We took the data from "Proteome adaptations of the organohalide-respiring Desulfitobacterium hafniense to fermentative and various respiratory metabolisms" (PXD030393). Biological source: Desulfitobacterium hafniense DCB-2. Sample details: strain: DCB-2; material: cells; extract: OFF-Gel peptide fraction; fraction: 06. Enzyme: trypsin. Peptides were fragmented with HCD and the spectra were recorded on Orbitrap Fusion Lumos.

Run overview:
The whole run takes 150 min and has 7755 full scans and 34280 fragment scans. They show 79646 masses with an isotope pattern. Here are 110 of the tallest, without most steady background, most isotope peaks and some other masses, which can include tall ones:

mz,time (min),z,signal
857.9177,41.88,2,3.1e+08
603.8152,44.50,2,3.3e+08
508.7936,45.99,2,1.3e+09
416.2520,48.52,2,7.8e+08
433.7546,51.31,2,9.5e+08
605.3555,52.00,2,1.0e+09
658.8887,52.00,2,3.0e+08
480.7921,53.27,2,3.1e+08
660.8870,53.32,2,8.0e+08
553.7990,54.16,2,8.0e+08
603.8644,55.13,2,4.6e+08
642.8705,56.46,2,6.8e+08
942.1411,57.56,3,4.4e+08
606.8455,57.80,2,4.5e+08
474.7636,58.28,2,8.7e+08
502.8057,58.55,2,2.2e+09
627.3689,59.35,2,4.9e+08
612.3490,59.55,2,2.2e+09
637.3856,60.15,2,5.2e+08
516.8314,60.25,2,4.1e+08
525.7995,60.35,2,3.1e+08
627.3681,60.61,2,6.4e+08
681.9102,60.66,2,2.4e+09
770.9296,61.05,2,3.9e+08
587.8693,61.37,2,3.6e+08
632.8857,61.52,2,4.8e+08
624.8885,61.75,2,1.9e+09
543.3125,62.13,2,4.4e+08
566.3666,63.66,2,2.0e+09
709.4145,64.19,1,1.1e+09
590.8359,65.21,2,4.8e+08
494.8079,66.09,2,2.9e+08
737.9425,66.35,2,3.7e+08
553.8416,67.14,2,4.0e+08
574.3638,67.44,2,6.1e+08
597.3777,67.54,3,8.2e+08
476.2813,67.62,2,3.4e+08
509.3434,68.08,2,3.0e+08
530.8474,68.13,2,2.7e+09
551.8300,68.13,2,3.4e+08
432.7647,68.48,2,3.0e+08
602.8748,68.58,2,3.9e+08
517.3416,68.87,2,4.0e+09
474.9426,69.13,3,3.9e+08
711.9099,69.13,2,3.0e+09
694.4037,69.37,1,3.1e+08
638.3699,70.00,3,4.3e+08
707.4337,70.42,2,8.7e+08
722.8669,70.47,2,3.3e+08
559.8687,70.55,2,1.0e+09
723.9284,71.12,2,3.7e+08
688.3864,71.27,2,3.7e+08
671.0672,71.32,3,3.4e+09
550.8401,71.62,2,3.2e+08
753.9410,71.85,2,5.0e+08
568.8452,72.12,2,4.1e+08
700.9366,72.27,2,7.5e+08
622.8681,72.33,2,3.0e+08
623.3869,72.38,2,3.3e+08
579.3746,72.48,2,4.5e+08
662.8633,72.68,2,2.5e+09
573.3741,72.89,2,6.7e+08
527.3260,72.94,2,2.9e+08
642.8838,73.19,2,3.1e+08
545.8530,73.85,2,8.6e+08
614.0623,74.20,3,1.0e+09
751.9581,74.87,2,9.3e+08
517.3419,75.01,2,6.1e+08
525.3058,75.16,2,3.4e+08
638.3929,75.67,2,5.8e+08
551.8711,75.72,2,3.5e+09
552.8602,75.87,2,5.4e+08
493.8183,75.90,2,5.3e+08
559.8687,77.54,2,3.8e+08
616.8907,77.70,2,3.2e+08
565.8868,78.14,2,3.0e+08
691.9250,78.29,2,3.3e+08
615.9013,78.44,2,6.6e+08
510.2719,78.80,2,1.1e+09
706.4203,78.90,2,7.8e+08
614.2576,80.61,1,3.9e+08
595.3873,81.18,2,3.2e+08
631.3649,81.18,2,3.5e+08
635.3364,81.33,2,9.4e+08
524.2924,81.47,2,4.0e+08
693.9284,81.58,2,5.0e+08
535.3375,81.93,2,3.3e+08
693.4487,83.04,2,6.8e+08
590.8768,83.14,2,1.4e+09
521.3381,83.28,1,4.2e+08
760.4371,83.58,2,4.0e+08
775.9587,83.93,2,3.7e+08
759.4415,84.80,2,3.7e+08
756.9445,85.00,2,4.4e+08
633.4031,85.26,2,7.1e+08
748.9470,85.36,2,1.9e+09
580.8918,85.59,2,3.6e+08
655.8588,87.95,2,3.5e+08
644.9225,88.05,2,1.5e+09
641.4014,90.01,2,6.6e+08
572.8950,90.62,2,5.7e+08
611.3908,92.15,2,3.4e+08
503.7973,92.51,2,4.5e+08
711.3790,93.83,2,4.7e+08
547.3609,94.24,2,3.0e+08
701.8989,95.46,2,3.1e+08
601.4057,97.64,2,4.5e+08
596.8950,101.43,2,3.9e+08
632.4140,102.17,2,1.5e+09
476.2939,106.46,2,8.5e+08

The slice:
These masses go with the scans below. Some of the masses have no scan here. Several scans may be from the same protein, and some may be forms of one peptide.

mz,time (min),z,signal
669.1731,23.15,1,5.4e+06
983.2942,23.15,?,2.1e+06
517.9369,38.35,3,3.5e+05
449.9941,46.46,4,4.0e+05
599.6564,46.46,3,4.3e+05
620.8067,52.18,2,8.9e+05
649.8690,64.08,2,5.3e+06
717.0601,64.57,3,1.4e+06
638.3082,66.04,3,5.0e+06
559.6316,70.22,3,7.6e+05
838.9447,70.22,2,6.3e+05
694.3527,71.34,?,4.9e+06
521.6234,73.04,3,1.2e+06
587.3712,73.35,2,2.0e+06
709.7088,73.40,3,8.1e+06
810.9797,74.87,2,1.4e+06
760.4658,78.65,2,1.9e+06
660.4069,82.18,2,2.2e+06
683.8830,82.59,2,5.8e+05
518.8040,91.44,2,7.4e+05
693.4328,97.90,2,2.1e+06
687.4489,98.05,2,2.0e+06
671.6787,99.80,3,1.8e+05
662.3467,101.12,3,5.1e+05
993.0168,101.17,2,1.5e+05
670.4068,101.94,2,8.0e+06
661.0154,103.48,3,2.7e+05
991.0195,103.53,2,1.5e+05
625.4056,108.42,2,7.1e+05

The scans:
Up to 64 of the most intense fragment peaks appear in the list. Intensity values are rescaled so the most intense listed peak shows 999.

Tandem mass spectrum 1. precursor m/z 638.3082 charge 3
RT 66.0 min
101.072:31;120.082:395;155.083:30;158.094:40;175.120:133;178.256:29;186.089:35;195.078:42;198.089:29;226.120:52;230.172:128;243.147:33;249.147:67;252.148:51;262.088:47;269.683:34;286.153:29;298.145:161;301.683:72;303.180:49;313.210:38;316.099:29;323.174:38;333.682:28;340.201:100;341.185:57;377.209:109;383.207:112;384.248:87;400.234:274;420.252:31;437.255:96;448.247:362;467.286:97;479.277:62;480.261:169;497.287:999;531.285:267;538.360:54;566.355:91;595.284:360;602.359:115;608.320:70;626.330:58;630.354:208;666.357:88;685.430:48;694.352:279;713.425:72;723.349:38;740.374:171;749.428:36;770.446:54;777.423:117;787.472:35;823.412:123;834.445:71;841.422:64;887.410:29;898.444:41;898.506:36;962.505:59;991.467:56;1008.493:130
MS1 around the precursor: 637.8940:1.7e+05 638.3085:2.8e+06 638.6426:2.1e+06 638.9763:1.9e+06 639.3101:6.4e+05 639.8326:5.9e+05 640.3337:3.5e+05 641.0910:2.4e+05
Call: (+229.16)-MAM(+31.99)VFGQM(+15.99)NEPPGAR
ID confidence: 0.50
Next best: (+229.16)-M(+31.99)AMVFGQM(+15.99)NEPPGAR, 0.40
These differ only in where the modification sits.
Assignments for the leading candidate:
101.072: Q immonium
120.082: F immonium
155.083: internal PG
158.094: y1-NH3+
175.120: y1+
186.089: internal GQ
226.120: internal PGA
230.172: intact tag
249.147: y5++
262.088: internal M(+15.99)N
286.153: y3-NH3+
303.180: y3+
323.174: internal PPGA
383.207: y4-NH3+
400.234: y4+
480.261: y5-NH3+
497.287: y5+
595.284: b3+
608.320: y6-H2O+
626.330: y6+
666.357: a4+
694.352: b4+
723.349: y7-NH3+
740.374: y7+
823.412: b5-H2O+
841.422: b5+
887.410: y8+
898.444: b6+
1008.493: b7-H2O+

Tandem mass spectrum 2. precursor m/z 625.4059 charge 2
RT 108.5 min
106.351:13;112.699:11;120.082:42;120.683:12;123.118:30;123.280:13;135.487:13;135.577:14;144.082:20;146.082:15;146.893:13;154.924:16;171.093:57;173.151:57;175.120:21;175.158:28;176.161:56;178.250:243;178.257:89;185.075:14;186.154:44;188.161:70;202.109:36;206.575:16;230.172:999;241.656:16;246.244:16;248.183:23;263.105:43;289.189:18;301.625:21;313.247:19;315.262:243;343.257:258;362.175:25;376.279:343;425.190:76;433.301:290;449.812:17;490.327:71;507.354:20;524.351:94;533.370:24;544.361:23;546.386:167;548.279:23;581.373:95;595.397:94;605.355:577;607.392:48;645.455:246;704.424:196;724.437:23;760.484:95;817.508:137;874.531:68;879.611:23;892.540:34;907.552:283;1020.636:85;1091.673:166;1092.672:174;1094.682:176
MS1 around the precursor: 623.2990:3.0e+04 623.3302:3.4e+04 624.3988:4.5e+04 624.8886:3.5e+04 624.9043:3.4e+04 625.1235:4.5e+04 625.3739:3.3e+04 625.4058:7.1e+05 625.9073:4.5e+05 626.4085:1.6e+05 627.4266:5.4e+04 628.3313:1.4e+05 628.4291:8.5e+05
Call: (+229.16)-IFN(+0.98)VLGK(+229.16)
ID confidence: 0.99
Assignments:
120.082: F immonium
230.172: intact tag
263.105: internal FN(+0.98)
315.262: a1+
343.257: b1+
362.175: internal FN(+0.98)V
376.279: y1+
433.301: y2+
490.327: b2+
546.386: y3+
605.355: b3+
645.455: y4+
704.424: b4+
760.484: y5+
817.508: b5+
874.531: b6+
907.552: y6+

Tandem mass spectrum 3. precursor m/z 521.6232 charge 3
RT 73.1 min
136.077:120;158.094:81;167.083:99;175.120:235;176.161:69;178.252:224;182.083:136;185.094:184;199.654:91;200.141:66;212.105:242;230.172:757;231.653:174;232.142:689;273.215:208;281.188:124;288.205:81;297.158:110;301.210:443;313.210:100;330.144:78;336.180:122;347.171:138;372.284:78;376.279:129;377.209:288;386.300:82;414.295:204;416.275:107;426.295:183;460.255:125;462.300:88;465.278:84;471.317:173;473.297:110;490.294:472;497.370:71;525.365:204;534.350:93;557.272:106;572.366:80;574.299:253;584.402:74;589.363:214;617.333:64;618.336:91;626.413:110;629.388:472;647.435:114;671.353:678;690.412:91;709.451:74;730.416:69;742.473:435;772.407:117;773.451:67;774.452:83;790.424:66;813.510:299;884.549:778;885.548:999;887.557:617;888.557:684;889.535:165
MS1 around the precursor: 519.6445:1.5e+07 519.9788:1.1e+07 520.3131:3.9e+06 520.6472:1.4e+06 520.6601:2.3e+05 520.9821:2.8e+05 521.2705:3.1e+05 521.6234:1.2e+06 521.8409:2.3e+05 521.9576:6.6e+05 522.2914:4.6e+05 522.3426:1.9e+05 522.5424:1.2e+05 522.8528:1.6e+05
Call: (+229.16)-M(+15.99)IVTTTPNIDGR
ID confidence: 0.99
Assignments:
158.094: y1-NH3+
175.120: y1+
230.172: intact tag
232.142: y2+
330.144: y3-NH3+
336.180: y6++
347.171: y3+
377.209: b1+
426.295: b2-CH4SO+
460.255: y4+
462.300: a2+
490.294: b2+
525.365: b3-CH4SO+
557.272: y5-NH3+
574.299: y5+
589.363: b3+
626.413: b4-CH4SO+
671.353: y6+
690.412: b4+
772.407: y7+
773.451: b5-H2O+

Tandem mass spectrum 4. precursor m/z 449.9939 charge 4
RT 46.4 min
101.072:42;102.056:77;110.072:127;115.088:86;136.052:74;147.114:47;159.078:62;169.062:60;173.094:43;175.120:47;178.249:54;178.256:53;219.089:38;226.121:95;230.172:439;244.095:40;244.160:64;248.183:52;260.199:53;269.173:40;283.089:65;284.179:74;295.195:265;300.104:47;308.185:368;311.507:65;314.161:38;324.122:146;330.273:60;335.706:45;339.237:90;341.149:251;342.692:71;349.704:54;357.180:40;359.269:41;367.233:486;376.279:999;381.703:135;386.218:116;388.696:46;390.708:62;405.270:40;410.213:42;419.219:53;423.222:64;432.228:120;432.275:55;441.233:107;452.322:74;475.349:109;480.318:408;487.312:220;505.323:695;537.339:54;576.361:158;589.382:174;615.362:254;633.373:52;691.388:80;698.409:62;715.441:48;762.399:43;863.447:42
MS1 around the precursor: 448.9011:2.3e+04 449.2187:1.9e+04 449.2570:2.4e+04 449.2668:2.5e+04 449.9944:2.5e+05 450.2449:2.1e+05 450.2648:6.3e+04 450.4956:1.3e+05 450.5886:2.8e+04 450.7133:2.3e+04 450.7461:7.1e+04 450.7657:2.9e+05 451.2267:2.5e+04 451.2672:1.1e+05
Call: (+229.16)-HIH(+15.99)M(+15.99)TPQDAEK(+229.16)
ID confidence: 0.90
Assignments:
101.072: Q immonium
102.056: E immonium
110.072: H immonium
226.121: internal PQ
230.172: intact tag
244.095: internal QD
244.160: y2-H2O++
308.185: b3-H2O++
339.237: a1+
341.149: internal PQD
367.233: b1+
376.279: y1+
381.703: b4-H2O++
390.708: b4++
432.228: b5-H2O++
441.233: b5++
452.322: a2+
480.318: b2+
487.312: y2-H2O+
505.323: y2+
576.361: y3+
615.362: b3-H2O+
633.373: b3+
691.388: y4+
762.399: b4-H2O+
863.447: b5-H2O+

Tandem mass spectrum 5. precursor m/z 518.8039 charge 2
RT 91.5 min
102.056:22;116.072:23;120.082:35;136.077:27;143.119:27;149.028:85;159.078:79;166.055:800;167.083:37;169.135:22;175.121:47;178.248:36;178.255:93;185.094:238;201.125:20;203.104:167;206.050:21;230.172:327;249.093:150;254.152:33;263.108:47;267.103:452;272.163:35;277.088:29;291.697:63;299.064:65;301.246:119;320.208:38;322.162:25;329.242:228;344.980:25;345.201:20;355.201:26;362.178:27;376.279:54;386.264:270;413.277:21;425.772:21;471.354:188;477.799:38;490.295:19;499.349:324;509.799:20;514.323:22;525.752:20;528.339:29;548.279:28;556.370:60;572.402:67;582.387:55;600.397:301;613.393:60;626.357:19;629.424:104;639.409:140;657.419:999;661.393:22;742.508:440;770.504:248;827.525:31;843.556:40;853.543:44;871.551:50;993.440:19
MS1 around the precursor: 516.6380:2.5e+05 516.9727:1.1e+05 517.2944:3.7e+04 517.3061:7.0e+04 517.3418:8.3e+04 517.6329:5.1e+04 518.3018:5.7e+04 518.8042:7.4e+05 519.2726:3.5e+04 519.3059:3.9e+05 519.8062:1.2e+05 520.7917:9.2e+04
Call: (+229.16)-VGLTGLTM(+15.99)
ID confidence: 0.99
Assignments:
102.056: y1-CH4SO+
159.078: internal TG
166.055: y1+
203.104: y2-CH4SO+
230.172: intact tag
249.093: y2-H2O+
254.152: internal GLT-H2O
267.103: y2+
272.163: internal GLT
301.246: a1+
329.242: b1+
362.178: y3-H2O+
386.264: b2+
471.354: a3+
499.349: b3+
509.799: precursor-H2O++
572.402: a4+
582.387: b4-H2O+
600.397: b4+
629.424: a5+
639.409: b5-H2O+
657.419: b5+
742.508: a6+
770.504: b6+
843.556: a7+
853.543: b7-H2O+
871.551: b7+

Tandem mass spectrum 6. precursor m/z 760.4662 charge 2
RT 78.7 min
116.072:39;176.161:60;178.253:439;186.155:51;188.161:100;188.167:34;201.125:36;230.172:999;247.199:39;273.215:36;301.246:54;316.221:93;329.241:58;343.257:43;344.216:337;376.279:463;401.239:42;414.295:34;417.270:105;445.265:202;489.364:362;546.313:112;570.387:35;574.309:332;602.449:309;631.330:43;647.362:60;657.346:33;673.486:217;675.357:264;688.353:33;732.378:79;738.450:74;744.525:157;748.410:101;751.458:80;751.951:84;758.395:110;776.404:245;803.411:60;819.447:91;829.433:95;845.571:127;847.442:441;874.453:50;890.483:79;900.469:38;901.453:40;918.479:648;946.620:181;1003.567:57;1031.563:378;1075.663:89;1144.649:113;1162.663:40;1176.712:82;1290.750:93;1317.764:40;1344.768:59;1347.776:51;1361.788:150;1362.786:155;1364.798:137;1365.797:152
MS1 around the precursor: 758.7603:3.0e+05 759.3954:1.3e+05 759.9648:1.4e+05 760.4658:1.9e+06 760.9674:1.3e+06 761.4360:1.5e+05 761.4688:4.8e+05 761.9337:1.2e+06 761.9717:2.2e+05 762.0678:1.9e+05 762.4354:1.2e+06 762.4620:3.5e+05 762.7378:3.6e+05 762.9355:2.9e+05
Call: (+229.16)-NTETTAALLK(+229.16)
ID confidence: 0.99
Assignments:
230.172: intact tag
316.221: a1+
344.216: b1+
376.279: y1+
417.270: a2+
445.265: b2+
489.364: y2+
546.313: a3+
574.309: b3+
602.449: y3+
647.362: a4+
657.346: b4-H2O+
673.486: y4+
675.357: b4+
744.525: y5+
748.410: a5+
751.458: precursor-H2O++
751.951: precursor-NH3++
758.395: b5-H2O+
776.404: b5+
819.447: a6+
829.433: b6-H2O+
845.571: y6+
847.442: b6+
890.483: a7+
900.469: b7-H2O+
901.453: b7-NH3+
918.479: b7+
946.620: y7+
1003.567: a8+
1031.563: b8+
1075.663: y8+
1144.649: b9+
1176.712: y9+

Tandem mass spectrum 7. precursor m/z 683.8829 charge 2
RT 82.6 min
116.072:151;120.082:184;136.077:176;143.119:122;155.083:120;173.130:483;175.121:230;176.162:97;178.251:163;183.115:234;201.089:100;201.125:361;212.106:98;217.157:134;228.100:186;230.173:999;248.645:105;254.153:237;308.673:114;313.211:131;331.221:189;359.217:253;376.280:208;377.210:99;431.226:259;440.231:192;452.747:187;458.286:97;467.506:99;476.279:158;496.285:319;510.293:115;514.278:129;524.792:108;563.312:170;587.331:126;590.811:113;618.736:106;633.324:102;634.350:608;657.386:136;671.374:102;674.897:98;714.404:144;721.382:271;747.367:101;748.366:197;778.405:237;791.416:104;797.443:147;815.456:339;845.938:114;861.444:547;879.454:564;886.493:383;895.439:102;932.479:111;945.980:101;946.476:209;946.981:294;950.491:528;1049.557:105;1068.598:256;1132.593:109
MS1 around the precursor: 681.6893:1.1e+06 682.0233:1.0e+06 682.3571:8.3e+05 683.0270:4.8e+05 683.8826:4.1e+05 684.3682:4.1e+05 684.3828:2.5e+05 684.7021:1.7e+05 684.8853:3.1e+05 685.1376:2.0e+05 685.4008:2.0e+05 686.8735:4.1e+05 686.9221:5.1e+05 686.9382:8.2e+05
Call: (+229.16)-M(+15.99)VSASGTAVTVV
ID confidence: 0.99
Assignments:
217.157: y2+
230.173: intact tag
377.210: b1+
476.279: b2+
563.312: b3+
634.350: b4+
657.386: b5-CH4SO+
714.404: b6-CH4SO+
721.382: b5+
778.405: b6+
815.456: b7-CH4SO+
861.444: b7-H2O+
879.454: b7+
886.493: b8-CH4SO+
932.479: b8-H2O+
950.491: b8+
1049.557: b9+
1132.593: b10-H2O+

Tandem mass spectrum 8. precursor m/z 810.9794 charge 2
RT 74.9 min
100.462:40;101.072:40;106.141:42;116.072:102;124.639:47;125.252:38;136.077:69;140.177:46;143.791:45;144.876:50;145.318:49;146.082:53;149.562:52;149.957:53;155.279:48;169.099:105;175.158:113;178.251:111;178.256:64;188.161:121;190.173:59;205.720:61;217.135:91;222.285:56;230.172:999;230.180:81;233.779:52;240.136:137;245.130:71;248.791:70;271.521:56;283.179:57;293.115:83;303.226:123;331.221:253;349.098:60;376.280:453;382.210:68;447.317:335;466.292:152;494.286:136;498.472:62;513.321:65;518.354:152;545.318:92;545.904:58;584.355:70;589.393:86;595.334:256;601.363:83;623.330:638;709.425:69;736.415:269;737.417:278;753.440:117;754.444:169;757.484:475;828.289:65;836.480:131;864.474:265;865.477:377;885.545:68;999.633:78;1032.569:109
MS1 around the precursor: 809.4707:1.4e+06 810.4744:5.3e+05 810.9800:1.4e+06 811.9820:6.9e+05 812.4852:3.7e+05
Call: (+229.16)-TYELQPAAAAK(+229.16)
ID confidence: 0.99
Assignments:
101.072: Q immonium
136.077: Y immonium
169.099: internal PA
230.172: intact tag
240.136: internal PAA
293.115: internal YE
303.226: a1+
331.221: b1+
376.280: y1+
382.210: internal PAAAA
447.317: y2+
466.292: a2+
494.286: b2+
518.354: y3+
589.393: y4+
595.334: a3+
623.330: b3+
736.415: b4+
757.484: y6+
836.480: a5+
864.474: b5+
885.545: y7+
1032.569: b7+

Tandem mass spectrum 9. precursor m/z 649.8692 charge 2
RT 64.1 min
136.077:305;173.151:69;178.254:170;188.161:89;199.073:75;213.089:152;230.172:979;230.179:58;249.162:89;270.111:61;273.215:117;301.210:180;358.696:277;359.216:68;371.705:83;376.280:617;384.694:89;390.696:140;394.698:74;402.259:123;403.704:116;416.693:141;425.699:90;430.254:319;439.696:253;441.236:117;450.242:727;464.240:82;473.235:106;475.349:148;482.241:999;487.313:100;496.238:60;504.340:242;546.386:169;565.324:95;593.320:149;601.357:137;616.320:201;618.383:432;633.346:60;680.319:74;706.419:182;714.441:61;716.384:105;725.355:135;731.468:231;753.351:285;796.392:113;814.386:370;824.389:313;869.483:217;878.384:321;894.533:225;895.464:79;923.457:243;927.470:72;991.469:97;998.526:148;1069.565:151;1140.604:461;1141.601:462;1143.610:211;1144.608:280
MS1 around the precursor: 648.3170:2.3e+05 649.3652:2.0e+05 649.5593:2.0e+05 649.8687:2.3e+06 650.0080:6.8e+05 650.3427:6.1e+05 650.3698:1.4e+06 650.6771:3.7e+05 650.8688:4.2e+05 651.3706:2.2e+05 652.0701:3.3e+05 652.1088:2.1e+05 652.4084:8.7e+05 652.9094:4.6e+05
Call: (+229.16)-AEYC(+57.02)AVK(+229.16)
ID confidence: 0.99
Assignments:
136.077: Y immonium
230.172: intact tag
273.215: a1+
301.210: b1+
376.280: y1+
402.259: a2+
430.254: b2+
475.349: y2+
546.386: y3+
565.324: a3+
593.320: b3+
706.419: y4+
725.355: a4+
753.351: b4+
796.392: a5+
824.389: b5+
869.483: y5+
895.464: a6+
923.457: b6+
998.526: y6+

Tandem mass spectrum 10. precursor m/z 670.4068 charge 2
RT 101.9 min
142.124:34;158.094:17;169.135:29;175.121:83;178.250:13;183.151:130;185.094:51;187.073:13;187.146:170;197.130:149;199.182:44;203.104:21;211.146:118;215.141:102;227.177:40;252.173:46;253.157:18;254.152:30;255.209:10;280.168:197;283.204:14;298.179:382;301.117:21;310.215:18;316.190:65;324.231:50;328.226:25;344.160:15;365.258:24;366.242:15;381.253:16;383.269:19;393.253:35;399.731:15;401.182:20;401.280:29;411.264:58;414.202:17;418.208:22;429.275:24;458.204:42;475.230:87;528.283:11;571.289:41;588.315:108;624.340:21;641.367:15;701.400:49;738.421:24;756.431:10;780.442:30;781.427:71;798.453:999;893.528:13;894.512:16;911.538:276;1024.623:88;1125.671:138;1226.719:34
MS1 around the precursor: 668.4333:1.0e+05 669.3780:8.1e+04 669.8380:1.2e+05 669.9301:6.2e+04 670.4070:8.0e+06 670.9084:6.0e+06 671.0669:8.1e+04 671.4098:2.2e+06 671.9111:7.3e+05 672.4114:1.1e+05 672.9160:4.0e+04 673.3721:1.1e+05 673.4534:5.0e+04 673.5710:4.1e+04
Call: ITTILPILGGGER
ID confidence: 0.99
Assignments:
158.094: y1-NH3+
175.121: y1+
183.151: internal LP-CO
185.094: internal TT-H2O
187.073: internal GE
187.146: a2+
197.130: b2-H2O+
199.182: internal IL-CO
203.104: internal TT
211.146: internal LP
215.141: b2+
227.177: internal IL
298.179: b3-H2O+
301.117: internal GGGE
310.215: internal TIL-H2O
316.190: b3+
324.231: internal ILP
328.226: internal TIL
344.160: y3-NH3+
381.253: internal PILG
399.731: y8++
401.182: y4-NH3+
401.280: a4+
411.264: b4-H2O+
418.208: y4+
429.275: b4+
458.204: y5-NH3+
475.230: y5+
571.289: y6-NH3+
588.315: y6+
701.400: y7+
780.442: y8-H2O+
781.427: y8-NH3+
798.453: y8+
893.528: y9-H2O+
894.512: y9-NH3+
911.538: y9+
1024.623: y10+
1125.671: y11+
1226.719: y12+

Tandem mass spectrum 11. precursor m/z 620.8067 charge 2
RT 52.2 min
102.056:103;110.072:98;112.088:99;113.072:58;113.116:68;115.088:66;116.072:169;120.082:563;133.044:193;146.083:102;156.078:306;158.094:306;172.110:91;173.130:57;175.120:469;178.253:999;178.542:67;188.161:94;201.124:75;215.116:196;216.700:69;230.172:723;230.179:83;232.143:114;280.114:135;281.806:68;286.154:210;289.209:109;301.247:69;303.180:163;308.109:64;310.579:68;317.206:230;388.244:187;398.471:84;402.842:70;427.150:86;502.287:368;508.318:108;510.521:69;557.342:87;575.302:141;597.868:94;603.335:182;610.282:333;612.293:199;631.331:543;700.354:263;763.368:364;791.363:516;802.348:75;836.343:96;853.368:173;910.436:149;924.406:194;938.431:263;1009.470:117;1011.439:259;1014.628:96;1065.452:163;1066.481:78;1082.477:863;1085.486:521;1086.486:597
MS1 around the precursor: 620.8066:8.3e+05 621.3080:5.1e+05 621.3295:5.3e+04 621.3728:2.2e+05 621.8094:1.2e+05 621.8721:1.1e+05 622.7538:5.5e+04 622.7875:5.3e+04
Call: (+229.16)-SANEC(+57.02)FAGR
ID confidence: 0.99
Assignments:
102.056: E immonium
112.088: R-NH3 immonium
120.082: F immonium
133.044: C(cam) immonium
158.094: y1-NH3+
175.120: y1+
215.116: y2-NH3+
230.172: intact tag
232.143: y2+
286.154: y3-NH3+
289.209: a1+
303.180: y3+
317.206: b1+
388.244: b2+
502.287: b3+
603.335: a4+
610.282: y5+
612.293: precursor-NH3++
631.331: b4+
763.368: a5+
791.363: b5+
836.343: y7-NH3+
853.368: y7+
910.436: a6+
924.406: y8+
938.431: b6+
1009.470: b7+

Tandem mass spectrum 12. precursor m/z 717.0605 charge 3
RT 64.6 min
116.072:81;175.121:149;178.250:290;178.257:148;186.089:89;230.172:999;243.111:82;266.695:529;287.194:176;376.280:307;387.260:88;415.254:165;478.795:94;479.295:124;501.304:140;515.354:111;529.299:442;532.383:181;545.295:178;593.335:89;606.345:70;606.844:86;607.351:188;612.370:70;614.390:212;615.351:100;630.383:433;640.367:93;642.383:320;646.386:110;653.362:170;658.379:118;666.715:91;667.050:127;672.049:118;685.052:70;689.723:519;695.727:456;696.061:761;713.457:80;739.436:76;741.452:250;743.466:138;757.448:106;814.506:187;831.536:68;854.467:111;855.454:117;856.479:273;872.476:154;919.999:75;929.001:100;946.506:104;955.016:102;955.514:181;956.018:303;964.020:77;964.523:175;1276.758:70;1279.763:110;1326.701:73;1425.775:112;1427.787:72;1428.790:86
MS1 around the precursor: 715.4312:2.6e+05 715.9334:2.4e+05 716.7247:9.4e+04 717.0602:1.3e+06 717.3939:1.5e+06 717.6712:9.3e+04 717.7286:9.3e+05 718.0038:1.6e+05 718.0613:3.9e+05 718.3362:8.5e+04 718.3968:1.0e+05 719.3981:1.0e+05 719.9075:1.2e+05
Call: unknown

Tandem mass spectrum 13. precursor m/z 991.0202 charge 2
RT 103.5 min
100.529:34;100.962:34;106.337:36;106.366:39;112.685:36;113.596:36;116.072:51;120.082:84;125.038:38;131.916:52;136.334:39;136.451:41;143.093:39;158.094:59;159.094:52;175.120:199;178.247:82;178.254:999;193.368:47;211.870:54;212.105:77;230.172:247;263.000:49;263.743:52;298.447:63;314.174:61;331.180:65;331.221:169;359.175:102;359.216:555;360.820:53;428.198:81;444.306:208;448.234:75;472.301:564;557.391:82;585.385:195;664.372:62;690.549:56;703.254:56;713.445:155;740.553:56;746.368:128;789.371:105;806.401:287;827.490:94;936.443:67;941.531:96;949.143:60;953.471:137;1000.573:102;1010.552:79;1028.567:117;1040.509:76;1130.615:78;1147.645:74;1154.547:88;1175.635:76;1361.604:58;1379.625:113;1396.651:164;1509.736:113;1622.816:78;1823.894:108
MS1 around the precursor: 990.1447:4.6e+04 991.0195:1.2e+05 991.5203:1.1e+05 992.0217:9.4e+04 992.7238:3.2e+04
Call: (+229.16)-ELIQNNSFPGGFSWR
ID confidence: 0.99
Assignments:
120.082: F immonium
158.094: y1-NH3+
159.094: W immonium
175.120: y1+
212.105: internal PGG
230.172: intact tag
331.221: a1+
359.175: internal FPGG
359.216: b1+
444.306: a2+
448.234: y3+
472.301: b2+
557.391: a3+
585.385: b3+
713.445: b4+
746.368: y13-H2O++
789.371: y7-NH3+
806.401: y7+
827.490: b5+
936.443: y8-NH3+
941.531: b6+
953.471: y8+
1000.573: a7+
1010.552: b7-H2O+
1028.567: b7+
1040.509: y9+
1147.645: a8+
1154.547: y10+
1175.635: b8+
1379.625: y12-NH3+
1396.651: y12+
1509.736: y13+
1622.816: y14+

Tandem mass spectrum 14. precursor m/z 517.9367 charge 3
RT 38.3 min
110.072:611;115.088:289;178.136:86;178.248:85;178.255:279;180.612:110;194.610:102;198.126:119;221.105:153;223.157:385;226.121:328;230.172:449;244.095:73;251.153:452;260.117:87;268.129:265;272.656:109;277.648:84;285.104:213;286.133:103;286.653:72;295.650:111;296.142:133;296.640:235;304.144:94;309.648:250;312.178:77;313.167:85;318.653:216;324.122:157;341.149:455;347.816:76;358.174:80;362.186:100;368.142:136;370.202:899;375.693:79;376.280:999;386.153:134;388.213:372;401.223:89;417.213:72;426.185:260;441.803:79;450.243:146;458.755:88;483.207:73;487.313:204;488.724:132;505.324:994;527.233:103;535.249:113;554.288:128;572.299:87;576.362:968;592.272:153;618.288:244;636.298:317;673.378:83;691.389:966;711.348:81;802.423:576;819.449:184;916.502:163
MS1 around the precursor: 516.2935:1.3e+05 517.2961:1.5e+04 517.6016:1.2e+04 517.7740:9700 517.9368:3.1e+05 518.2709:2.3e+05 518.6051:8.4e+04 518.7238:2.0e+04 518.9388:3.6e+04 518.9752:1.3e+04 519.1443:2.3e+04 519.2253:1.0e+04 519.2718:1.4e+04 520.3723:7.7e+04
Relative to scan 4, the neutral mass is about 245.16 Da lighter. Recurring here: scan 4's y1+, y2+, y3+ and y4+. Shifted by that mass, divided by the ion's charge: that scan's b3+ to 388.213, b4++ to 268.129, b5++ to 318.653.
Call: HIHM(+15.99)TPQDAEK(+229.16)
ID confidence: 0.99
Assignments:
110.072: H immonium
194.610: b3++
198.126: internal PQ-CO
223.157: a2+
226.121: internal PQ
230.172: intact tag
244.095: internal QD
251.153: b2+
268.129: b4++
285.104: internal HM(+15.99)
309.648: b5-H2O++
318.653: b5++
341.149: internal PQD
358.174: b6-H2O++
368.142: internal HM(+15.99)T-H2O
370.202: b3-H2O+
376.280: y1+
386.153: internal HM(+15.99)T
388.213: b3+
401.223: y5-H2O++
450.243: y6-NH3++
458.755: y6++
483.207: internal HM(+15.99)TP
487.313: y2-H2O+
488.724: b8++
505.324: y2+
535.249: b4+
572.299: b5-CH4SO+
576.362: y3+
618.288: b5-H2O+
636.298: b5+
673.378: y4-H2O+
691.389: y4+
802.423: y5-NH3+
819.449: y5+
916.502: y6+

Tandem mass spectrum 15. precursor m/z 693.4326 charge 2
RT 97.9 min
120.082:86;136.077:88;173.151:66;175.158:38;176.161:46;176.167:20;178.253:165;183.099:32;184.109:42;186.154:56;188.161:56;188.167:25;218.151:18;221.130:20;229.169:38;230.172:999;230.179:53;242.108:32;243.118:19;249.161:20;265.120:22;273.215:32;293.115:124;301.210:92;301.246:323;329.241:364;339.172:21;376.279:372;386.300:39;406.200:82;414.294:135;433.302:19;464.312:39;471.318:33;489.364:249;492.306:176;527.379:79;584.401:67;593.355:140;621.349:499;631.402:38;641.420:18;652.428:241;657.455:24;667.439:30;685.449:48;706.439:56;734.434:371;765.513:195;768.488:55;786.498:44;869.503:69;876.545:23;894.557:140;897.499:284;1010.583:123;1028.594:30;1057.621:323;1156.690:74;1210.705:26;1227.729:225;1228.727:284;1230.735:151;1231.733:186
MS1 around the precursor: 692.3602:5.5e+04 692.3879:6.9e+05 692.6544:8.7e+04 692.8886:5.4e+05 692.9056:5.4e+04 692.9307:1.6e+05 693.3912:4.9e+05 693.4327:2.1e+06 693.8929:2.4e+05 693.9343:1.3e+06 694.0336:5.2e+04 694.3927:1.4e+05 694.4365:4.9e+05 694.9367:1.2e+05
Call: (+229.16)-VYELYLK(+229.16)
ID confidence: 0.99
Assignments:
136.077: Y immonium
230.172: intact tag
265.120: internal YE-CO
293.115: internal YE
301.246: a1+
329.241: b1+
376.279: y1+
406.200: internal YEL
464.312: a2+
489.364: y2+
492.306: b2+
593.355: a3+
621.349: b3+
652.428: y3+
706.439: a4+
734.434: b4+
765.513: y4+
869.503: a5+
876.545: y5-H2O+
894.557: y5+
897.499: b5+
1010.583: b6+
1057.621: y6+

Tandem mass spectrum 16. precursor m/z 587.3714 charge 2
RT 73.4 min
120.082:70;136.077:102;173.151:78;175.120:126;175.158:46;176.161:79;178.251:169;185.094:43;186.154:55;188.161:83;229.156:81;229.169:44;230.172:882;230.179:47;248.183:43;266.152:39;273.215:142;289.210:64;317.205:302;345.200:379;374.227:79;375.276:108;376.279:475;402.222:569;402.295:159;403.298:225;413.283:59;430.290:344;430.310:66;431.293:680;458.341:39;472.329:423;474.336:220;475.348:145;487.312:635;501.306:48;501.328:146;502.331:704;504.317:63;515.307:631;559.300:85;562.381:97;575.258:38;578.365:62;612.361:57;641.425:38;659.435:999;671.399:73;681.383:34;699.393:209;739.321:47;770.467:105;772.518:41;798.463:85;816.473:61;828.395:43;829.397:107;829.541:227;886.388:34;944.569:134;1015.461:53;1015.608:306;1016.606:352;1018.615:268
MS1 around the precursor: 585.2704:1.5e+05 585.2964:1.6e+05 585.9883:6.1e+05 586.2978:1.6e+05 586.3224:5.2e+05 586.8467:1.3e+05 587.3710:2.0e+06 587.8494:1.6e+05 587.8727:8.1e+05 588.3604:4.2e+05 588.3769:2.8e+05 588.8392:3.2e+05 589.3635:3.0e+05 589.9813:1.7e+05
Call: (+229.16)-DGLPSVK(+229.16)
ID confidence: 0.99
Assignments:
185.094: internal PS
230.172: intact tag
317.205: a1+
345.200: b1+
374.227: a2+
376.279: y1+
402.222: b2+
475.348: y2+
487.312: a3+
515.307: b3+
562.381: y3+
578.365: precursor-H2O++
612.361: b4+
641.425: y4-H2O+
659.435: y4+
671.399: a5+
681.383: b5-H2O+
699.393: b5+
770.467: a6+
772.518: y5+
798.463: b6+
829.541: y6+

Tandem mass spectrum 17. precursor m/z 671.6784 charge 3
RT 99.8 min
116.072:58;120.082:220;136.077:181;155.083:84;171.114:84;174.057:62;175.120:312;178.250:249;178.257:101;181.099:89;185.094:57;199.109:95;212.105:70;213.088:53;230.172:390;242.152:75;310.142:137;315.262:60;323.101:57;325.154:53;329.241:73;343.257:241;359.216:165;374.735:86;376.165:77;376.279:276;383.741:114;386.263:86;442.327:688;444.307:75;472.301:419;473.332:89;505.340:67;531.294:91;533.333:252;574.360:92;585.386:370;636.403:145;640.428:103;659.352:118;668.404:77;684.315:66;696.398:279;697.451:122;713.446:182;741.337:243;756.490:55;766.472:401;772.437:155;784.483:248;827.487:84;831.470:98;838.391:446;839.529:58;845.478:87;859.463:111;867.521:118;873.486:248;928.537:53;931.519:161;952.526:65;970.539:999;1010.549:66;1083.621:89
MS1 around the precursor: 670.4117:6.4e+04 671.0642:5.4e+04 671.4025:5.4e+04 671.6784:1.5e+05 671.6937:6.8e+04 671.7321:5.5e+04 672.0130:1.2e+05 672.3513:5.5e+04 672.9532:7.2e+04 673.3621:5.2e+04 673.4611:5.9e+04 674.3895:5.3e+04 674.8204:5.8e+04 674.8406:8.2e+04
Relative to scan 13, the neutral mass is about 31.99 Da heavier. Shared peaks include that scan's b1+, b2+, b3+, b4+, b5+ and y1+. Moved by the same mass: that scan's y7+ to 838.391.
Call: (+229.16)-ELIQNNSFPGGFSW(+31.99)R
ID confidence: 0.90
Assignments:
120.082: F immonium
175.120: y1+
212.105: internal PGG
230.172: intact tag
359.216: b1+
376.165: y2-NH3+
444.307: a2+
472.301: b2+
585.386: b3+
684.315: y5+
713.446: b4+
741.337: y6+
827.487: b5+
838.391: y7+
1010.549: b7-H2O+

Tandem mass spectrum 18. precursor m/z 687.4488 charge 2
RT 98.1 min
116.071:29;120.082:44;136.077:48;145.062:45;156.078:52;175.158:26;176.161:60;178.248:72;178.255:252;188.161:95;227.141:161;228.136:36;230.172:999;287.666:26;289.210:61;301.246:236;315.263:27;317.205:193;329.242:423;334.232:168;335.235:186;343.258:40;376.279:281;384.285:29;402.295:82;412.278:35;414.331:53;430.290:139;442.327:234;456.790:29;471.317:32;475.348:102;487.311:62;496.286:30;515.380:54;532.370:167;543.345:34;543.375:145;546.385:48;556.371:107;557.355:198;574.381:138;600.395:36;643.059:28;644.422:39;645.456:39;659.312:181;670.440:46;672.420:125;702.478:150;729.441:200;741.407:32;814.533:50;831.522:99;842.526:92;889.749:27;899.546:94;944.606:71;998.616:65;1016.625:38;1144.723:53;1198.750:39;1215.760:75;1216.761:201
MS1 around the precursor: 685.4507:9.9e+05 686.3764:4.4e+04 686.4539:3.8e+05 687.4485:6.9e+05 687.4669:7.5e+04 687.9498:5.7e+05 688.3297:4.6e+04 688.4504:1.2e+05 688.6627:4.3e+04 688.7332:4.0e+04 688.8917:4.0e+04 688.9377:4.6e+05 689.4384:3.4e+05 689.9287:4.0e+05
Call: (+229.16)-SLLEGIGVK(+229.16)
ID confidence: 0.99
Assignments:
228.136: internal GIG
230.172: intact tag
289.210: a1+
317.205: b1+
376.279: y1+
402.295: a2+
412.278: b2-H2O+
430.290: b2+
475.348: y2+
515.380: a3+
532.370: y3+
543.375: b3+
644.422: a4+
645.456: y4+
672.420: b4+
702.478: y5+
729.441: b5+
814.533: a6+
831.522: y6+
842.526: b6+
899.546: b7+
944.606: y7+
998.616: b8+

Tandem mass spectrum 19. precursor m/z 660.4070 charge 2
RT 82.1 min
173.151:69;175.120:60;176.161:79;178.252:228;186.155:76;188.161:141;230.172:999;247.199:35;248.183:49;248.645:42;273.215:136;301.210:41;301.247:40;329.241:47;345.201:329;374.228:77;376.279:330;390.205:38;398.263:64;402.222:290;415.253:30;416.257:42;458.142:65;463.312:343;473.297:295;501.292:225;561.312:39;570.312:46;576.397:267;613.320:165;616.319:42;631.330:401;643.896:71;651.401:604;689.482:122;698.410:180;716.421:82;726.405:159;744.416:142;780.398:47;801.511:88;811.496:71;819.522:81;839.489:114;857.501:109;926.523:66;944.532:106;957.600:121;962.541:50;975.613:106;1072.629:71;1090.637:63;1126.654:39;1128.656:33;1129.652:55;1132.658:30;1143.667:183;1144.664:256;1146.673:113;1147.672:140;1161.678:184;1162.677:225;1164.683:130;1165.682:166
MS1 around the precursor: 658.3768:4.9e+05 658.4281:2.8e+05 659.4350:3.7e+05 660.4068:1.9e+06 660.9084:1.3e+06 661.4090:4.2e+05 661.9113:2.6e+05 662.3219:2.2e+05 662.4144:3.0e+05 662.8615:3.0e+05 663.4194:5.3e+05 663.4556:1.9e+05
Call: no confident match

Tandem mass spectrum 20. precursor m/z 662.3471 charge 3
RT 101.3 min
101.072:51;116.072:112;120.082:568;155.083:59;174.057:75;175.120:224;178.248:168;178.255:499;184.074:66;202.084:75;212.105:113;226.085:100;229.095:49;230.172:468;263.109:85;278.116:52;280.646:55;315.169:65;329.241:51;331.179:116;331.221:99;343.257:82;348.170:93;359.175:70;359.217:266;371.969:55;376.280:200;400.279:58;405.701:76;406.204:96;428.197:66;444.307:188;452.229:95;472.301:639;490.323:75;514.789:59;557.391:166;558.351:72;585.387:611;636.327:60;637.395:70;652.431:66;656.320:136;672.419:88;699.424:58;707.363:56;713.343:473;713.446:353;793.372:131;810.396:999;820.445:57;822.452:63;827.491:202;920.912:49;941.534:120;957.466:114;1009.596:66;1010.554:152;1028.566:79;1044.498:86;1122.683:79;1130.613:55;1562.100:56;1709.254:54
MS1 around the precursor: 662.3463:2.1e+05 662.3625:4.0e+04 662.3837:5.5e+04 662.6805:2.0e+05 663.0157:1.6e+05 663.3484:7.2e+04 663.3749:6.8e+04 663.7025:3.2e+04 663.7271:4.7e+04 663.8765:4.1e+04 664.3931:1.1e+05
Relative to scan 13, the neutral mass is about 3.99 Da heavier. The peaks in common include scan 13's b1+, b2+, b3+, b4+, b5+, b6+, b7+ and y1+. Shifted by that mass: that scan's y3+ to 452.229, y7+ to 810.396, y8+ to 957.466, y9+ to 1044.498.
Call: (+229.16)-ELIQNNSFPGGFSW(+3.99)R
ID confidence: 0.90
Assignments:
101.072: Q immonium
120.082: F immonium
155.083: internal PG
175.120: y1+
184.074: internal NS-H2O
202.084: internal NS
212.105: internal PGG
229.095: internal NN
230.172: intact tag
278.116: internal SW(+3.99)
331.221: a1+
348.170: y2-NH3+
359.175: internal FPGG
359.217: b1+
405.701: y7++
444.307: a2+
452.229: y3+
472.301: b2+
557.391: a3+
585.387: b3+
656.320: y5+
713.343: y6+
713.446: b4+
793.372: y7-NH3+
810.396: y7+
827.491: b5+
941.534: b6+
957.466: y8+
1010.554: b7-H2O+
1028.566: b7+
1044.498: y9+

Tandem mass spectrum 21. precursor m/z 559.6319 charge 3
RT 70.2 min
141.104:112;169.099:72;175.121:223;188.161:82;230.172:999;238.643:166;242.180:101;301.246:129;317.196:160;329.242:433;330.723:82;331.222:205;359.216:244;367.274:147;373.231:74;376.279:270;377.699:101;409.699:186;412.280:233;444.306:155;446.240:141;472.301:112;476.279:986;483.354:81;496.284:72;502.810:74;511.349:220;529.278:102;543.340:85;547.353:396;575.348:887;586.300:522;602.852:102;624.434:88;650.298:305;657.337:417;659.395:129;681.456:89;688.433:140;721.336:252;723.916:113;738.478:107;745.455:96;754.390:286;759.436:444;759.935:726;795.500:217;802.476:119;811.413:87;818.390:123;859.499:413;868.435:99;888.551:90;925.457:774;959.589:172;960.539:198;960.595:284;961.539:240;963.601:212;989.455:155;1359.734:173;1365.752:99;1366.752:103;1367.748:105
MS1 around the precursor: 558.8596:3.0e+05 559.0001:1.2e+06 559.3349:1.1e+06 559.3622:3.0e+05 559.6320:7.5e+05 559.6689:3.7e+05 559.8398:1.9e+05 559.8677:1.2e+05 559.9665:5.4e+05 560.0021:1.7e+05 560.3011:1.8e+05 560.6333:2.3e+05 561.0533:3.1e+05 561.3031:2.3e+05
Call: (+229.16)-VM(+15.99)VIGGGPAGM(+15.99)EAAR
ID confidence: 0.99
Assignments:
175.121: y1+
230.172: intact tag
301.246: a1+
317.196: y3+
329.242: b1+
377.699: y8-CH4SO++
409.699: y8++
412.280: b2-CH4SO+
446.240: y4+
476.279: b2+
511.349: b3-CH4SO+
529.278: y5-CH4SO+
547.353: a3+
575.348: b3+
586.300: y6-CH4SO+
624.434: b4-CH4SO+
650.298: y6+
657.337: y7-CH4SO+
681.456: b5-CH4SO+
688.433: b4+
721.336: y7+
738.478: b6-CH4SO+
745.455: b5+
754.390: y8-CH4SO+
795.500: b7-CH4SO+
802.476: b6+
811.413: y9-CH4SO+
818.390: y8+
859.499: b7+
868.435: y10-CH4SO+
925.457: y11-CH4SO+
989.455: y11+

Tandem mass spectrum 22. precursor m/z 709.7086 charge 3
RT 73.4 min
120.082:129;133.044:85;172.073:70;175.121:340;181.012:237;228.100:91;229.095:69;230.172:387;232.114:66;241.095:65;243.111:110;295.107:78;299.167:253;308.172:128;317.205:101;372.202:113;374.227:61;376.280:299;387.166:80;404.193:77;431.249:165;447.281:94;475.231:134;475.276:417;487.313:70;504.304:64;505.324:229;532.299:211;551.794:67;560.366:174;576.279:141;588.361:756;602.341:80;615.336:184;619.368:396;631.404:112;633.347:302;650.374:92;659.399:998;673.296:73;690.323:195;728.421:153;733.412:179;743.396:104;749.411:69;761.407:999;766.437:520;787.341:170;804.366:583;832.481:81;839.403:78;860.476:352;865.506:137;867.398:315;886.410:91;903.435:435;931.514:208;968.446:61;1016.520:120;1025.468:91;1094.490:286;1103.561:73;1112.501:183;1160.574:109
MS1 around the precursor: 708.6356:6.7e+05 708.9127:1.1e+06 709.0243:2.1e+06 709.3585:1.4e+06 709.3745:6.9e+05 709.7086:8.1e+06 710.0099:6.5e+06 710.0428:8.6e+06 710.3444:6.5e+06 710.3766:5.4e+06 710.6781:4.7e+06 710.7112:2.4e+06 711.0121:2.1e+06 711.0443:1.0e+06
Call: (+229.16)-SNTTQVANGC(+57.02)VFNEK(+229.16)
ID confidence: 0.99
Assignments:
120.082: F immonium
133.044: C(cam) immonium
230.172: intact tag
243.111: internal ANG
317.205: b1+
376.280: y1+
431.249: b2+
487.313: y2-H2O+
504.304: a3+
505.324: y2+
532.299: b3+
602.341: y3-NH3+
615.336: b4-H2O+
619.368: y3+
633.347: b4+
733.412: a5+
743.396: b5-H2O+
749.411: y4-NH3+
761.407: b5+
766.437: y4+
832.481: a6+
860.476: b6+
865.506: y5+
931.514: b7+

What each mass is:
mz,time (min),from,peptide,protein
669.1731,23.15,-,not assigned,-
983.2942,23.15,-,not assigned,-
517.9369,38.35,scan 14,HIHM(+15.99)TPQDAEK(+229.16),Phosphate propanoyltransferase (B8FT28)
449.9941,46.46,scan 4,(+229.16)-HIH(+15.99)M(+15.99)TPQDAEK(+229.16),Phosphate propanoyltransferase (B8FT28)
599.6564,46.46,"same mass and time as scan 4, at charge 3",(+229.16)-HIH(+15.99)M(+15.99)TPQDAEK(+229.16),Phosphate propanoyltransferase (B8FT28)
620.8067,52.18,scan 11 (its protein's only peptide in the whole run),(+229.16)-SANEC(+57.02)FAGR,Zinc finger CDGSH-type domain protein (B8FV11) (rests on one peptide)
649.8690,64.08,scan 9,(+229.16)-AEYC(+57.02)AVK(+229.16),Phosphatidylglycerol lysyltransferase C-terminal domain-containing protein (B8FTH7)
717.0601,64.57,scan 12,not assigned,-
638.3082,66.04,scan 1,(+229.16)-MAM(+31.99)VFGQM(+15.99)NEPPGAR (site uncertain),atpD
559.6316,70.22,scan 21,(+229.16)-VM(+15.99)VIGGGPAGM(+15.99)EAAR,NADH:flavin oxidoreductase/NADH oxidase (B8FPP1)
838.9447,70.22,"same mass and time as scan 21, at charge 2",(+229.16)-VM(+15.99)VIGGGPAGM(+15.99)EAAR,NADH:flavin oxidoreductase/NADH oxidase (B8FPP1)
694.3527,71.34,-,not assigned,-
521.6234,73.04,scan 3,(+229.16)-M(+15.99)IVTTTPNIDGR,Dhaf_3855
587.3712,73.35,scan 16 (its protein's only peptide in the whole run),(+229.16)-DGLPSVK(+229.16),DSY3181 (rests on one peptide)
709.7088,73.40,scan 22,(+229.16)-SNTTQVANGC(+57.02)VFNEK(+229.16),codY
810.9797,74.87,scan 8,(+229.16)-TYELQPAAAAK(+229.16),NADH:flavin oxidoreductase/NADH oxidase (B8FPP1)
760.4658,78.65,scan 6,(+229.16)-NTETTAALLK(+229.16),"Molybdenum ABC transporter, periplasmic molybdate-binding protein (B8FSP8)"
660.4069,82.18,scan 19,not assigned,-
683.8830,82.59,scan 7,(+229.16)-M(+15.99)VSASGTAVTVV,Dhaf_3855
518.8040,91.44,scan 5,(+229.16)-VGLTGLTM(+15.99),atpD
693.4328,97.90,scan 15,(+229.16)-VYELYLK(+229.16),ATP-dependent DNA helicase (B8FP41)
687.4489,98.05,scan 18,(+229.16)-SLLEGIGVK(+229.16),NADH:flavin oxidoreductase/NADH oxidase (B8FPP1)
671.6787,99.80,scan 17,(+229.16)-ELIQNNSFPGGFSW(+31.99)R,Carboxyl-terminal protease (B8FVN0)
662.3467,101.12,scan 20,(+229.16)-ELIQNNSFPGGFSW(+3.99)R,Carboxyl-terminal protease (B8FVN0)
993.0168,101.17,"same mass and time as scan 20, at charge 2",(+229.16)-ELIQNNSFPGGFSW(+3.99)R,Carboxyl-terminal protease (B8FVN0)
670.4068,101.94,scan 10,ITTILPILGGGER,codY
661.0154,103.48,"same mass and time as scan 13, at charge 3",(+229.16)-ELIQNNSFPGGFSWR,Carboxyl-terminal protease (B8FVN0)
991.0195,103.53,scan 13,(+229.16)-ELIQNNSFPGGFSWR,Carboxyl-terminal protease (B8FVN0)
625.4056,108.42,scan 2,(+229.16)-IFN(+0.98)VLGK(+229.16),atpD

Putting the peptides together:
- Scans 1, 2 and 5: 3 peptides of ATP synthase subunit beta (atpD, B8FZ34). These scans cover residues 90-96, 205-219 and 222-229 of its 465 residues.
- Scans 3 and 7: 2 peptides of UPF0145 protein Dhaf_3855 (Dhaf_3855, B8FS83). These scans cover residues 1-12 and 95-106 of its 106 residues.
- Scans 8, 18 and 21: 3 peptides of NADH:flavin oxidoreductase/NADH oxidase (Dhaf_1659, B8FPP1). These scans cover residues 480-490, 492-506 and 712-720 of its 748 residues.
- Scans 10 and 22: 2 peptides of Global transcriptional regulator CodY (codY, B8FRG7). These scans cover residues 89-103 and 112-124 of its 262 residues.